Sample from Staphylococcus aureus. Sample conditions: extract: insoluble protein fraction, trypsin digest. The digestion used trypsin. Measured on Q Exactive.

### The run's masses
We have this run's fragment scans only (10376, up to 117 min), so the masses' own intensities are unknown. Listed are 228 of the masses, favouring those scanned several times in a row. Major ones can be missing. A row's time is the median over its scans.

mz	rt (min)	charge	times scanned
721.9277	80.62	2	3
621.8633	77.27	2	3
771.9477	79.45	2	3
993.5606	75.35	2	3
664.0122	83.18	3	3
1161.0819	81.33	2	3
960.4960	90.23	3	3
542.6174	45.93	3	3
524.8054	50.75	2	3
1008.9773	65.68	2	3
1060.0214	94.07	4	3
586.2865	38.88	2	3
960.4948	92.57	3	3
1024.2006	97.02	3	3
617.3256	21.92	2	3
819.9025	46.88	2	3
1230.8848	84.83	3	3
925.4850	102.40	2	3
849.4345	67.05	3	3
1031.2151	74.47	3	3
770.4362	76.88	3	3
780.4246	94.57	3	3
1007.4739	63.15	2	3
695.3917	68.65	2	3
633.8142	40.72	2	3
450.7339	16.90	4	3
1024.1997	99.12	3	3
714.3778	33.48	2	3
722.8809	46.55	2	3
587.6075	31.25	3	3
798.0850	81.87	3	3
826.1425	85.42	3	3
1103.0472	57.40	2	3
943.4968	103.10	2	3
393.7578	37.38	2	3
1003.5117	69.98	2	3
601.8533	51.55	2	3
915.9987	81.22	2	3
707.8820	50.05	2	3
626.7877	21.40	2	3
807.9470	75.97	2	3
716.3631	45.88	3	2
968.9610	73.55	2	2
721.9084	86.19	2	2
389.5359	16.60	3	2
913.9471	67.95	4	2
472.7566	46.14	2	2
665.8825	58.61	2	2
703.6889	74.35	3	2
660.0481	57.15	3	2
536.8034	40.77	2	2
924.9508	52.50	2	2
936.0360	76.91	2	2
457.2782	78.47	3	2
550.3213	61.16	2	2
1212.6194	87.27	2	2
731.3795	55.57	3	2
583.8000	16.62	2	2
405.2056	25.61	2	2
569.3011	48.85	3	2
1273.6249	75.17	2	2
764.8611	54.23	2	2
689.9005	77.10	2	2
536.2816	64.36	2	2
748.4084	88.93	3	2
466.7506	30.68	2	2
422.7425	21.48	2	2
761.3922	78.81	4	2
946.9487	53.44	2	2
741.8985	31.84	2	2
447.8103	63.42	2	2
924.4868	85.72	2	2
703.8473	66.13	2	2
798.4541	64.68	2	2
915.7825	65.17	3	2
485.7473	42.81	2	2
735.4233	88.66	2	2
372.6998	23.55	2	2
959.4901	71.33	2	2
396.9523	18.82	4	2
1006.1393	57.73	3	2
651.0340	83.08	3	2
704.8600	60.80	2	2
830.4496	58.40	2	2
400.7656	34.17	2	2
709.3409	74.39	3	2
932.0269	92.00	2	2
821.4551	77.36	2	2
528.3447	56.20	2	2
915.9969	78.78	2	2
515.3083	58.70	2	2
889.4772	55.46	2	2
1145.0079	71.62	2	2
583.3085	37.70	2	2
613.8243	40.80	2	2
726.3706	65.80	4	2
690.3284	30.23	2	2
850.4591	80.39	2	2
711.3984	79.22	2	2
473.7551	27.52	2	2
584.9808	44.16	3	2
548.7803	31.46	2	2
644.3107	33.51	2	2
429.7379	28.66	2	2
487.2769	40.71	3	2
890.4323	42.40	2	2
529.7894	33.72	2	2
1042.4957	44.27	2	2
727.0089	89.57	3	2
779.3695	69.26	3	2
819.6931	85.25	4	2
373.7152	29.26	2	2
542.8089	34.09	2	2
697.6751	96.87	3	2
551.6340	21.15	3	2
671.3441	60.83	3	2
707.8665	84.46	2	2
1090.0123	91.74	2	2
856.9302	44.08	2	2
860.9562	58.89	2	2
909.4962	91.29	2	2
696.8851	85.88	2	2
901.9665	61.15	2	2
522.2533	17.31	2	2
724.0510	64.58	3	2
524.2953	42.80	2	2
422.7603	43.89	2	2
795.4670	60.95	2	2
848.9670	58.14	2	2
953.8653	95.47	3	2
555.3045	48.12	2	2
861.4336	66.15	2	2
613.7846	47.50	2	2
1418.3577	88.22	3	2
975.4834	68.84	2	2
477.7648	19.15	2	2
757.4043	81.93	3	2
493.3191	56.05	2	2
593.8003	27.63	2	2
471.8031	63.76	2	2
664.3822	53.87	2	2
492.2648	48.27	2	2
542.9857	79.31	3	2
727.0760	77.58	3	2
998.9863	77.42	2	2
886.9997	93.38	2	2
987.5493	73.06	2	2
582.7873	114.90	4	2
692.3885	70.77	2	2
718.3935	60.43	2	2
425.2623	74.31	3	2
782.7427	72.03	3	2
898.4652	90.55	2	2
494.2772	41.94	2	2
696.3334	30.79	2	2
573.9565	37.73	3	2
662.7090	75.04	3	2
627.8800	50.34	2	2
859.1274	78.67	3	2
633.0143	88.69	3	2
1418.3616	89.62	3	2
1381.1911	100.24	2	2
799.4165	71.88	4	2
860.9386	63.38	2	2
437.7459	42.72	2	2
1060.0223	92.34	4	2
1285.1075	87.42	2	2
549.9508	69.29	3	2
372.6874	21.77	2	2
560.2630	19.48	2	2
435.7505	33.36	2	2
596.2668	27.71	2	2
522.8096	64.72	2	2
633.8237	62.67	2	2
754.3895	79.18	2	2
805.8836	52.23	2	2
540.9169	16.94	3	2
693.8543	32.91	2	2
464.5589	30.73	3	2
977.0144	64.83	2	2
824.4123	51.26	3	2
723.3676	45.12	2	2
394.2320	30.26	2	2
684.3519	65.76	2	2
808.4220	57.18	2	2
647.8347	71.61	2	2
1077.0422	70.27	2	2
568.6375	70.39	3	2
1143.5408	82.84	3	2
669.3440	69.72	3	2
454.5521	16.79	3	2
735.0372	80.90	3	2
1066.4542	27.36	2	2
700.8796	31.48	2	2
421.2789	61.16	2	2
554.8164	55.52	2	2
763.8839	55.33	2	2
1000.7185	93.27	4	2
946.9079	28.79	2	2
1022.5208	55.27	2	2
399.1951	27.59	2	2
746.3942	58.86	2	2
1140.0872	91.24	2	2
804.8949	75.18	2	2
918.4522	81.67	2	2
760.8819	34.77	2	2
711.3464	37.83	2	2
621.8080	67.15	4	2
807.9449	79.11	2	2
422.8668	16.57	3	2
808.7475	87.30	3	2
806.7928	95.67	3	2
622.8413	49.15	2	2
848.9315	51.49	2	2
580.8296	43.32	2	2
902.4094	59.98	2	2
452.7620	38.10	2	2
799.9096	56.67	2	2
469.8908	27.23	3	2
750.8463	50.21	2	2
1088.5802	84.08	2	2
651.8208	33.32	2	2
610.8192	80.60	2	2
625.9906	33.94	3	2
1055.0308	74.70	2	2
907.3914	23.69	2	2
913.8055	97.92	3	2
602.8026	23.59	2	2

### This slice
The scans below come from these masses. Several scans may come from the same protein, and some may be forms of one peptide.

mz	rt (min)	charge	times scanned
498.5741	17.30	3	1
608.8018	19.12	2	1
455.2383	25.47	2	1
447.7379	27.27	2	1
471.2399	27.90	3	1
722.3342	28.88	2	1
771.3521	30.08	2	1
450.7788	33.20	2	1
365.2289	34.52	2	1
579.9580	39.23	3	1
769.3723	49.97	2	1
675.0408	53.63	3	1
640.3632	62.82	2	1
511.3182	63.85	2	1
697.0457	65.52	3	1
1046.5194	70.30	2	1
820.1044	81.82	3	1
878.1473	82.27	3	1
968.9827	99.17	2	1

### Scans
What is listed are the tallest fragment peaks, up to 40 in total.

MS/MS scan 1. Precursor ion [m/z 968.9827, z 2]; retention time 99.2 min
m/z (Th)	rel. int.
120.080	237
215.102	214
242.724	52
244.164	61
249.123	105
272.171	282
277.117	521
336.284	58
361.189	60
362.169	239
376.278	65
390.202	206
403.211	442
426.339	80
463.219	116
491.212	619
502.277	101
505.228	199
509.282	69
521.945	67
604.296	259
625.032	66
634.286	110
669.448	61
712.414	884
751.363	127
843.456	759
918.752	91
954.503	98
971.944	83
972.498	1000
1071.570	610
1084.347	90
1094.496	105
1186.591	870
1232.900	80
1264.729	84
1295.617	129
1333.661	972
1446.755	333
Call: DVFELFDVEMPIVMPR (confidence 99%)
Peak identities:
ion	m/z
Imm-F	120.08
b2	215.10
int FE-CO	249.12
y2	272.17
int FE	277.12
b3	362.17
int FEL	390.20
y3	403.21
a4	463.22
b4	491.21
y4	502.28
int ELFD	505.23
b5	604.30
y6	712.41
b6	751.36
y7	843.46
y8	972.50
y9	1071.57
b9	1094.50
y10	1186.59
y11	1333.66
y12	1446.76

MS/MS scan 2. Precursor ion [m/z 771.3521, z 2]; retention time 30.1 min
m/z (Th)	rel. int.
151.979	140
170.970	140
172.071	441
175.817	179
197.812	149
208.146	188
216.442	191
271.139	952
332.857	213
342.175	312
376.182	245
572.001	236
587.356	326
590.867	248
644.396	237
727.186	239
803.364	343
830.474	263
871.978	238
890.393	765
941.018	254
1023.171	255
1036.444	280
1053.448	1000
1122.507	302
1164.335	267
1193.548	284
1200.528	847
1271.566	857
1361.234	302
Call: NGVAFYSNNAQGDGK (confidence 99%)
Peak identities:
ion	m/z
b2	172.07
b3	271.14
b4	342.18
y4	376.18
y8	803.36
y9	890.39
y10-NH3	1036.44
y10	1053.45
y11	1200.53
y12	1271.57

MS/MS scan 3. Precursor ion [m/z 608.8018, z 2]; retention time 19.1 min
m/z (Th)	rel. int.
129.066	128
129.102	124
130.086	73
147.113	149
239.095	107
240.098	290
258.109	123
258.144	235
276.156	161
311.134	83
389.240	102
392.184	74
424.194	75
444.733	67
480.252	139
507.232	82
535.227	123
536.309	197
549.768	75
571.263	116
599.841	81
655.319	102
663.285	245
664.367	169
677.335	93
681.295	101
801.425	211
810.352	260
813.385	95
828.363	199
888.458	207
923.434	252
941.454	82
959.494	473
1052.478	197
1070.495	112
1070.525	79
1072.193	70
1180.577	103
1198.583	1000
Call: EQASHQFIEK (confidence 99%)
Peak identities:
ion	m/z
y1-H2O	129.10
y1-NH3	130.09
y1	147.11
b2-H2O	240.10
b2	258.11
y2-H2O	258.14
y2	276.16
b3-H2O	311.13
y3	389.24
int QASH	424.19
y7++	444.73
y8++	480.25
b5-H2O	535.23
y4	536.31
b6-H2O	663.29
y5	664.37
b6	681.30
y6	801.43
b7-H2O	810.35
b7	828.36
y7	888.46
b8-H2O	923.43
b8	941.45
y8	959.49
b9-H2O	1052.48
b9	1070.50
y9-NH3	1070.53

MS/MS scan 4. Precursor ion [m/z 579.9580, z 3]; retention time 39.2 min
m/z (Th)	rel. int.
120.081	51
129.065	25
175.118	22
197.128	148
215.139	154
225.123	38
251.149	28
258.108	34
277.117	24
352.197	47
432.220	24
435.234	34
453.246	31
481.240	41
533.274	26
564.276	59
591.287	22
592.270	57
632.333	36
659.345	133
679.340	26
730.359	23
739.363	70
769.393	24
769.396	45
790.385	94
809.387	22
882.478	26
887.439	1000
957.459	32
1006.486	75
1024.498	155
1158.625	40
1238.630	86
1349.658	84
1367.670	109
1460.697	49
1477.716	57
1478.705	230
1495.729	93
Call: EIQETLHPMGGLQER (confidence 99%)
Peak identities:
ion	m/z
y1	175.12
a2	215.14
b2-H2O	225.12
int LH	251.15
int QE	258.11
int TLH	352.20
y3	432.22
int ETLH	481.24
y6	659.35
y13-H2O++	739.36
y7	790.39
y8	887.44
y9-H2O	1006.49
y9	1024.50
y11	1238.63
y12-H2O	1349.66
y12	1367.67
y13-H2O	1477.72
y13-NH3	1478.71
y13	1495.73

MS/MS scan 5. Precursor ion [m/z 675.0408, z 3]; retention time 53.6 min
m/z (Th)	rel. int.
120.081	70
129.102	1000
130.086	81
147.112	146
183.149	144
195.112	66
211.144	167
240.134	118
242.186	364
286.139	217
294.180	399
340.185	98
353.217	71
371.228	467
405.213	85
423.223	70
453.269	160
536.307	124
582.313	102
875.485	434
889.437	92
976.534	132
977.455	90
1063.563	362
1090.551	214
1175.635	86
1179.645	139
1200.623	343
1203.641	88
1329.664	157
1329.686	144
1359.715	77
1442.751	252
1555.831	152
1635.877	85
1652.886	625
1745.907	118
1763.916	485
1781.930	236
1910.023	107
Call: LKEPIIEHSTPIELEFK (confidence 99%)
Peak identities:
ion	m/z
Imm-F	120.08
y1-H2O	129.10
y1-NH3	130.09
y1	147.11
int PI-CO	183.15
int PI	211.14
b2	242.19
int STP	286.14
y2	294.18
int EPI	340.19
b3-H2O	353.22
b3	371.23
y3-H2O	405.21
y3	423.22
int EPII	453.27
y4	536.31
int PIELE	582.31
y7	875.49
y8	976.53
y9	1063.56
y10	1200.62
y11	1329.66
y12	1442.75
y13	1555.83
y14	1652.89
y15-H2O	1763.92
y15	1781.93
y16	1910.02

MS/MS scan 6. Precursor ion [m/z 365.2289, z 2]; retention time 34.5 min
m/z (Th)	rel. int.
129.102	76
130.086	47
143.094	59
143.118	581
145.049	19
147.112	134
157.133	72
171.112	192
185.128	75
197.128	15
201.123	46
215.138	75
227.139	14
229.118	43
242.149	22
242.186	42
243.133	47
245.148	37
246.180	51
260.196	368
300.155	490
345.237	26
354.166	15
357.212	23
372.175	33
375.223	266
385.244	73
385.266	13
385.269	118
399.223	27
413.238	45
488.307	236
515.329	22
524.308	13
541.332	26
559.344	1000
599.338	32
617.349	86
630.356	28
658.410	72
Call: AVAIDLK (confidence 99%)
Peak identities:
ion	m/z
y1-H2O	129.10
y1-NH3	130.09
a2	143.12
y1	147.11
int AI-CO	157.13
b2	171.11
int AI	185.13
int ID-CO	201.12
int ID	229.12
b3	242.15
y2-H2O	242.19
y2	260.20
int AID	300.16
y3-H2O	357.21
y3	375.22
int VAID	399.22
int AIDL	413.24
y4	488.31
y5-H2O	541.33
y5	559.34
y6	658.41

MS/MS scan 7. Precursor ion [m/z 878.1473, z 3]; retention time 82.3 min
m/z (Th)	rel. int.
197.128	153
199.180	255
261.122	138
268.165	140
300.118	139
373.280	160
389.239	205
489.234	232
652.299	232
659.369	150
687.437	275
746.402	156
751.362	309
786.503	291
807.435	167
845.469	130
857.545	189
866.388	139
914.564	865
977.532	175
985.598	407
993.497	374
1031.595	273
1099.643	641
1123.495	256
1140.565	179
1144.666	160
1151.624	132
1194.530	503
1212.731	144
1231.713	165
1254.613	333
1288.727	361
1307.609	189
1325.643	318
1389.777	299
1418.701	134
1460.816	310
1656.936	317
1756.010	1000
Call: IIPYLDYVDEQAINAGAVNTVLIK (confidence 90%)
Peak identities:
ion	m/z
a2	199.18
y3	373.28
int PYLD	489.23
int PYLDY	652.30
y6	687.44
int PYLDYV	751.36
y7	786.50
y8	857.55
y9	914.56
b8	977.53
y10	985.60
y11	1099.64
y12	1212.73
Probably co-isolated: VPVATGSLTELTVVLEK/2 at m/z 878.51, with b2 197.13, y3 389.24, y9 1031.60, y11 1231.71, y12 1288.73, y13 1389.78, y14 1460.82, y16 1656.94

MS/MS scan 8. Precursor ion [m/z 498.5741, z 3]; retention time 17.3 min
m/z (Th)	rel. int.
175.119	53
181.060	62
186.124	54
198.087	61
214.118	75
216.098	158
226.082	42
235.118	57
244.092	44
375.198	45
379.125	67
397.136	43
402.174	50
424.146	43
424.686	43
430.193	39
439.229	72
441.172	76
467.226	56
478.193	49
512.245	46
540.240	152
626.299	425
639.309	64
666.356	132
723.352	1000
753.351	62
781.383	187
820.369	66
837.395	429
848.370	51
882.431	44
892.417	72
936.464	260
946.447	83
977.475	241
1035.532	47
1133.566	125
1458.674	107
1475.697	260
Call: QDTNVVNPHNAER (confidence 99%)
Peak identities:
ion	m/z
y1	175.12
int NV-CO	186.12
int NV	214.12
a2	216.10
b2-H2O	226.08
int PH	235.12
b2	244.09
y3	375.20
int DTNV	430.19
b4-H2O	441.17
b5-H2O	540.24
y5	626.30
b6-H2O	639.31
y6	723.35
b7-H2O	753.35
y7-NH3	820.37
y7	837.40
y8	936.46
y9	1035.53

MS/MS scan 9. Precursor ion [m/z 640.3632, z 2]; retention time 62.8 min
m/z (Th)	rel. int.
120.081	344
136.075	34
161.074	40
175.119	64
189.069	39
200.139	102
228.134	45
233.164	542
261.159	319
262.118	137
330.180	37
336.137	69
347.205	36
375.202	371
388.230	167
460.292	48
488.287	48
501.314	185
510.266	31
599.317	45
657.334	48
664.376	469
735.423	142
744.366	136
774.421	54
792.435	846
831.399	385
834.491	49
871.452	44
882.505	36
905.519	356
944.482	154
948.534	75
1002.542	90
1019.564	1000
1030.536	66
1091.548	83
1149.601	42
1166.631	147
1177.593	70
Call: IFNIQYLGGVR (confidence 99%)
Peak identities:
ion	m/z
Imm-F	120.08
Imm-Y	136.08
y1	175.12
int NI-CO	200.14
int NI	228.13
a2	233.16
b2	261.16
int FN	262.12
a3	347.21
b3	375.20
y4	388.23
a4	460.29
b4	488.29
y5	501.31
b5-NH3	599.32
y6	664.38
y7	792.44
y8	905.52
y9-NH3	1002.54
y9	1019.56
y10-NH3	1149.60
y10	1166.63

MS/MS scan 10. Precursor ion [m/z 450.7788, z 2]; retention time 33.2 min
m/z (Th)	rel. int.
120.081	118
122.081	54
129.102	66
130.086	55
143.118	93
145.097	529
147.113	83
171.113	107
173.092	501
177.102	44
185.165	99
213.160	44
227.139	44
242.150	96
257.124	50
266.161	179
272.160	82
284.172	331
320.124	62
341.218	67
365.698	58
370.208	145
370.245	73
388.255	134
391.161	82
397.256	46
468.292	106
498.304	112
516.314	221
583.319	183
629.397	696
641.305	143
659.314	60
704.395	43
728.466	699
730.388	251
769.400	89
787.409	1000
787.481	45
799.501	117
Call: TAVLQQLK (confidence 99%)
Peak identities:
ion	m/z
y1-H2O	129.10
y1-NH3	130.09
a2	145.10
y1	147.11
b2	173.09
int VL-CO	185.17
int VL	213.16
int LQ	242.15
int QQ	257.12
b3	272.16
int VLQ	341.22
int LQQ	370.21
y3-H2O	370.25
y3	388.26
y4-H2O	498.30
y4	516.31
y5	629.40
y6	728.47
y7	799.50
Probably co-isolated: IGFDAIHK/2 at m/z 450.75, with b2 171.11, y2 284.17, y3 397.26, y4 468.29, y5 583.32, y6 730.39, y7 787.41

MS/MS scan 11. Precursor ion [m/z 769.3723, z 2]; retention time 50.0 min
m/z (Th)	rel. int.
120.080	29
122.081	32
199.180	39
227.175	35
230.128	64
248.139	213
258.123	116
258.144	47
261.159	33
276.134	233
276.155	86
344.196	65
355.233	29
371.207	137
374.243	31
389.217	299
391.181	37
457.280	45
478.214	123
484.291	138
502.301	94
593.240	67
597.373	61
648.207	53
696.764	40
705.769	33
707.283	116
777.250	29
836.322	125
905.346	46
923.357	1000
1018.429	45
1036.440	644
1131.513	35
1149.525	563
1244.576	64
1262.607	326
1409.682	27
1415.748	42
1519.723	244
Call: QFILISENDSDEK (confidence 99%)
Peak identities:
ion	m/z
Imm-F	120.08
int IL-CO	199.18
int IL	227.18
a2	248.14
b2-H2O	258.12
y2-H2O	258.14
int FI	261.16
b2	276.13
y2	276.16
b3-H2O	371.21
int FIL	374.24
b3	389.22
y3	391.18
y4	478.21
b4-H2O	484.29
b4	502.30
y5	593.24
b5-H2O	597.37
y6	707.28
y7	836.32
y8-H2O	905.35
y8	923.36
y9-H2O	1018.43
y9	1036.44
y10-H2O	1131.51
y10	1149.53
b11-H2O	1244.58
y12	1409.68

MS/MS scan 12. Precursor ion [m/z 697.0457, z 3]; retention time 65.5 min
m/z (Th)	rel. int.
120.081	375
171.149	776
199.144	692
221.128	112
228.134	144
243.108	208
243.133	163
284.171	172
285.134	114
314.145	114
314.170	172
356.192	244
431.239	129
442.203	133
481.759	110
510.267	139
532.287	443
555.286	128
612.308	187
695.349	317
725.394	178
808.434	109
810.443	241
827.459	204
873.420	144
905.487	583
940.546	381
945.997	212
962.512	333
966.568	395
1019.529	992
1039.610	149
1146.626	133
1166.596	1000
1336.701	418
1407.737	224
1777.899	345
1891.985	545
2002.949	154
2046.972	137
Call: VVIGGQQAGLFGGPLYTFHK (confidence 99%)
Peak identities:
ion	m/z
Imm-F	120.08
a2	171.15
b2	199.14
int IGG	228.13
int GGQ	243.11
y2	284.17
int FH	285.13
int GQQ	314.15
int IGGQ	356.19
y3	431.24
y8++	481.76
y9++	510.27
y4	532.29
y5	695.35
y6	808.43
b9	810.44
y7	905.49
y18++	946.00
y8	962.51
y9	1019.53
y10	1166.60
y12	1336.70
y13	1407.74
y17	1777.90

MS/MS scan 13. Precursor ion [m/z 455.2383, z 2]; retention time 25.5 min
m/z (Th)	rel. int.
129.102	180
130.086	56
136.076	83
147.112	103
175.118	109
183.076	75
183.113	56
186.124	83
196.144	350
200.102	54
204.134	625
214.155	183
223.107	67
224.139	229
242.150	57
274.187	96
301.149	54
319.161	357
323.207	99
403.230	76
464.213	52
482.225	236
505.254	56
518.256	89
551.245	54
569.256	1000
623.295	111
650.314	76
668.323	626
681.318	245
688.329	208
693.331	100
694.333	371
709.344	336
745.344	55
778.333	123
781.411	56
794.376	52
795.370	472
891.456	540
Call: QLVSYDGK (confidence 99%)
Peak identities:
ion	m/z
y1-H2O	129.10
y1-NH3	130.09
Imm-Y	136.08
y1	147.11
y2-H2O	186.12
y2	204.13
a2	214.16
b2-H2O	224.14
b2	242.15
y3-H2O	301.15
y3	319.16
b3-H2O	323.21
y4-H2O	464.21
y4	482.23
y5-H2O	551.25
y5	569.26
y6-H2O	650.31
y6	668.32
b6-H2O	688.33
b7-H2O	745.34
y7	781.41

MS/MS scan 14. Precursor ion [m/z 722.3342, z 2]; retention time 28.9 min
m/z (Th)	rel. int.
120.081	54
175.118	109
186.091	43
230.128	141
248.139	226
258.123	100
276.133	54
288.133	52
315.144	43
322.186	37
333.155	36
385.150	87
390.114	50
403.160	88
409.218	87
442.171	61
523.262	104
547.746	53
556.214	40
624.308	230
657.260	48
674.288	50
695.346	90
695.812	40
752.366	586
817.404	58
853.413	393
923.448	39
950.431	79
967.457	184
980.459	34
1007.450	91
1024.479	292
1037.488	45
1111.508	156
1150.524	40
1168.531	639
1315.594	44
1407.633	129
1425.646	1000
Call: QFGSGNTGATNSFR (confidence 99%)
Peak identities:
ion	m/z
Imm-F	120.08
y1	175.12
a2	248.14
b2-H2O	258.12
b2	276.13
b3-H2O	315.14
y2	322.19
b3	333.16
b4-NH3	403.16
y3	409.22
y4	523.26
y11-NH3++	547.75
y5	624.31
b7-H2O	674.29
y6	695.35
y7	752.37
y8	853.41
y9-NH3	950.43
y9	967.46
y10-NH3	1007.45
y10	1024.48
y11	1111.51
y12-H2O	1150.52
y12	1168.53
y13	1315.59

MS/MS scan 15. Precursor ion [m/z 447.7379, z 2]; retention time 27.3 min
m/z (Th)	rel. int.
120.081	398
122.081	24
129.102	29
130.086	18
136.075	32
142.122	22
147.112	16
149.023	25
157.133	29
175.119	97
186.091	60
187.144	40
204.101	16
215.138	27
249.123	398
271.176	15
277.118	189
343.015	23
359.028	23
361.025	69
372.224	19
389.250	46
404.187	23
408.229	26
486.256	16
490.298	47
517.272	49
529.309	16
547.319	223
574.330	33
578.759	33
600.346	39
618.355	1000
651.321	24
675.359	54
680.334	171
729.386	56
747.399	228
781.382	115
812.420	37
Call: ITYLNDR (confidence 85%)
Peak identities:
ion	m/z
Imm-Y	136.08
y1	175.12
a2	187.14
b2	215.14
y3	404.19
y4	517.27
y5	680.33
y6	781.38

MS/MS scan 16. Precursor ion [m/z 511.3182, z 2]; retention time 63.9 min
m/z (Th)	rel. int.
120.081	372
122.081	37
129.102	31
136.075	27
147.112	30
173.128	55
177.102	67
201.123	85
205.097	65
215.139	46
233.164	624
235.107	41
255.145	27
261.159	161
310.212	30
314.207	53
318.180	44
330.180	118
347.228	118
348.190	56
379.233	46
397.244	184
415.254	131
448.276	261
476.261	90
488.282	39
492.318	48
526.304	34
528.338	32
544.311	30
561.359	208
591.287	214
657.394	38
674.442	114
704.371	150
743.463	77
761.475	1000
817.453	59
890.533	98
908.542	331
Call: IFSIITLSK (confidence 99%)
Peak identities:
ion	m/z
Imm-F	120.08
y1-H2O	129.10
y1	147.11
int SI-CO	173.13
int SI	201.12
int IT	215.14
a2	233.16
int FS	235.11
b2	261.16
int SII	314.21
b3-H2O	330.18
y3	347.23
b3	348.19
int SIIT	415.25
y4	448.28
y5	561.36
b6-H2O	657.39
y6	674.44
y7-H2O	743.46
y7	761.48
y8-H2O	890.53
y8	908.54

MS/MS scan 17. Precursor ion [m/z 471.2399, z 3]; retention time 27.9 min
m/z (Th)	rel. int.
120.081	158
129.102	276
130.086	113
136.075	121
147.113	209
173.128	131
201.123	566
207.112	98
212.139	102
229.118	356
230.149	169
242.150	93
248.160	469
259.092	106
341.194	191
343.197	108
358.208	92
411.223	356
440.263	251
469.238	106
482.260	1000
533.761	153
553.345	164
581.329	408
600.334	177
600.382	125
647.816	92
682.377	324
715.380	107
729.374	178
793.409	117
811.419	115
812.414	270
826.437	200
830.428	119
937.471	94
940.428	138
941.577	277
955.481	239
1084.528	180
Call: VEVEEGSEIVGHK (confidence 99%)
Peak identities:
ion	m/z
y1-H2O	129.10
y1-NH3	130.09
y1	147.11
a2	201.12
b2	229.12
y3	341.19
y4	440.26
y9-H2O++	469.24
y10-H2O++	533.76
y5	553.35
y12-H2O++	647.82
y6	682.38
y8	826.44
y9-H2O	937.47
y9	955.48
y10	1084.53

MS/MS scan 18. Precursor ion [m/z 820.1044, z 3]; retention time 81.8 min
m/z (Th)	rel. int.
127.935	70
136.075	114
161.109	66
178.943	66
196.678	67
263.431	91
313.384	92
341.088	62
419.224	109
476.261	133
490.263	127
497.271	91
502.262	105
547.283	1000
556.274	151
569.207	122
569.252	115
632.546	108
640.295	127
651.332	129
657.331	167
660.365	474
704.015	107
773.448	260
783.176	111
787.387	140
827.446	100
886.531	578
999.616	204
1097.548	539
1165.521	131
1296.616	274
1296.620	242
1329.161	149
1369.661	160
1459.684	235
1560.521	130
Call: GLHSVYPDLENAYILILGAGGASK (confidence 90%)
Peak identities:
ion	m/z
Imm-Y	136.08
y5	419.22
b5-H2O	476.26
y6	490.26
y7	547.28
b10++	556.27
int PDLEN	569.25
b12-NH3++	640.30
b6	657.33
y8	660.37
y9	773.45
y10	886.53
y11	999.62
b12	1296.62
b13	1459.68

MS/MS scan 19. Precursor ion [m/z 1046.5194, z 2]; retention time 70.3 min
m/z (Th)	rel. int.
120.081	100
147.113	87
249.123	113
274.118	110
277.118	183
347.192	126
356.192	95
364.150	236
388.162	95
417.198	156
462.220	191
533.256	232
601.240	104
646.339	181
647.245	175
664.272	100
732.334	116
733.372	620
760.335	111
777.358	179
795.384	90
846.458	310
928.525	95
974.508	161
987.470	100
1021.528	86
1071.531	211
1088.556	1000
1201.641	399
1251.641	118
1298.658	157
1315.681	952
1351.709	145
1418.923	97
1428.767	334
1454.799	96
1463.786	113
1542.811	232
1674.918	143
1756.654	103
Call: FESWNLNINQISLADAEK (confidence 99%)
Peak identities:
ion	m/z
Imm-F	120.08
y1	147.11
a2	249.12
int SW	274.12
b2	277.12
y3	347.19
int INQ	356.19
b3	364.15
int SWN	388.16
y4	462.22
y5	533.26
y6	646.34
b5-NH3	647.25
b5	664.27
y7	733.37
b6-NH3	760.34
b6	777.36
y8	846.46
y9	974.51
y10-NH3	1071.53
y10	1088.56
y11	1201.64
y12-NH3	1298.66
y12	1315.68
y13	1428.77
y14	1542.81

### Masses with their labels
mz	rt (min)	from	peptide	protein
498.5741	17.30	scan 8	QDTNVVNPHNAER	Fibronectin-binding protein (A0A2C9TR65)
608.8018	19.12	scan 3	EQASHQFIEK	bshC
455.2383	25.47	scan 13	QLVSYDGK	bshC
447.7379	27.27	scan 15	ITYLNDR	bshC
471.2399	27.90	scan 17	VEVEEGSEIVGHK	Fibronectin-binding protein (A0A2C9TR65)
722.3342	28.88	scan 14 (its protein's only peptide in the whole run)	QFGSGNTGATNSFR	plsY (rests on one peptide)
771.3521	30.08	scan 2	NGVAFYSNNAQGDGK	Fibronectin-binding protein (A0A2C9TR65)
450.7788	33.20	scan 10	TAVLQQLK	aroE
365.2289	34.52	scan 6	AVAIDLK	DUF2750 domain-containing protein (W8U450)
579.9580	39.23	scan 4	EIQETLHPMGGLQER	bshC
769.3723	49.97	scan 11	QFILISENDSDEK	DUF2750 domain-containing protein (W8U450)
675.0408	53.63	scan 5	LKEPIIEHSTPIELEFK	Fibronectin-binding protein (A0A2C9TR65)
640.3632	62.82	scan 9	IFNIQYLGGVR	Fibronectin-binding protein (A0A2C9TR65)
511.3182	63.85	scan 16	IFSIITLSK	bshC
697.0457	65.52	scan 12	VVIGGQQAGLFGGPLYTFHK	bshC
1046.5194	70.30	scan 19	FESWNLNINQISLADAEK	aroE
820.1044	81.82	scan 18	GLHSVYPDLENAYILILGAGGASK	aroE
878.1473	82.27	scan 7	IIPYLDYVDEQAINAGAVNTVLIK	aroE
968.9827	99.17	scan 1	DVFELFDVEMPIVMPR	bshC

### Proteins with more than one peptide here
- Scans 1, 3, 4, 12, 13, 15 and 16: 7 peptides of Putative cysteine ligase BshC (bshC, Q99UT3). These scans cover residues 84-112, 292-299, 361-376, 379-385, 415-424 and 488-502 of its 537 residues.
- Scans 2, 5, 8, 9 and 17: 5 peptides of Fibronectin-binding protein (EP54_14765, A0A2C9TR65). These scans cover residues 170-195, 304-314, 462-476 and 479-495 of its 704 residues.
- Scans 6 and 11: 2 peptides of DUF2750 domain-containing protein (ACR79_10865, W8U450). These scans cover residues 138-150 and 198-204 of its 223 residues.
- Scans 7, 10, 18 and 19: 4 peptides of Shikimate dehydrogenase (NADP(+)) (aroE, P63593). These scans cover residues 67-90, 107-130, 154-171 and 259-266 of its 268 residues.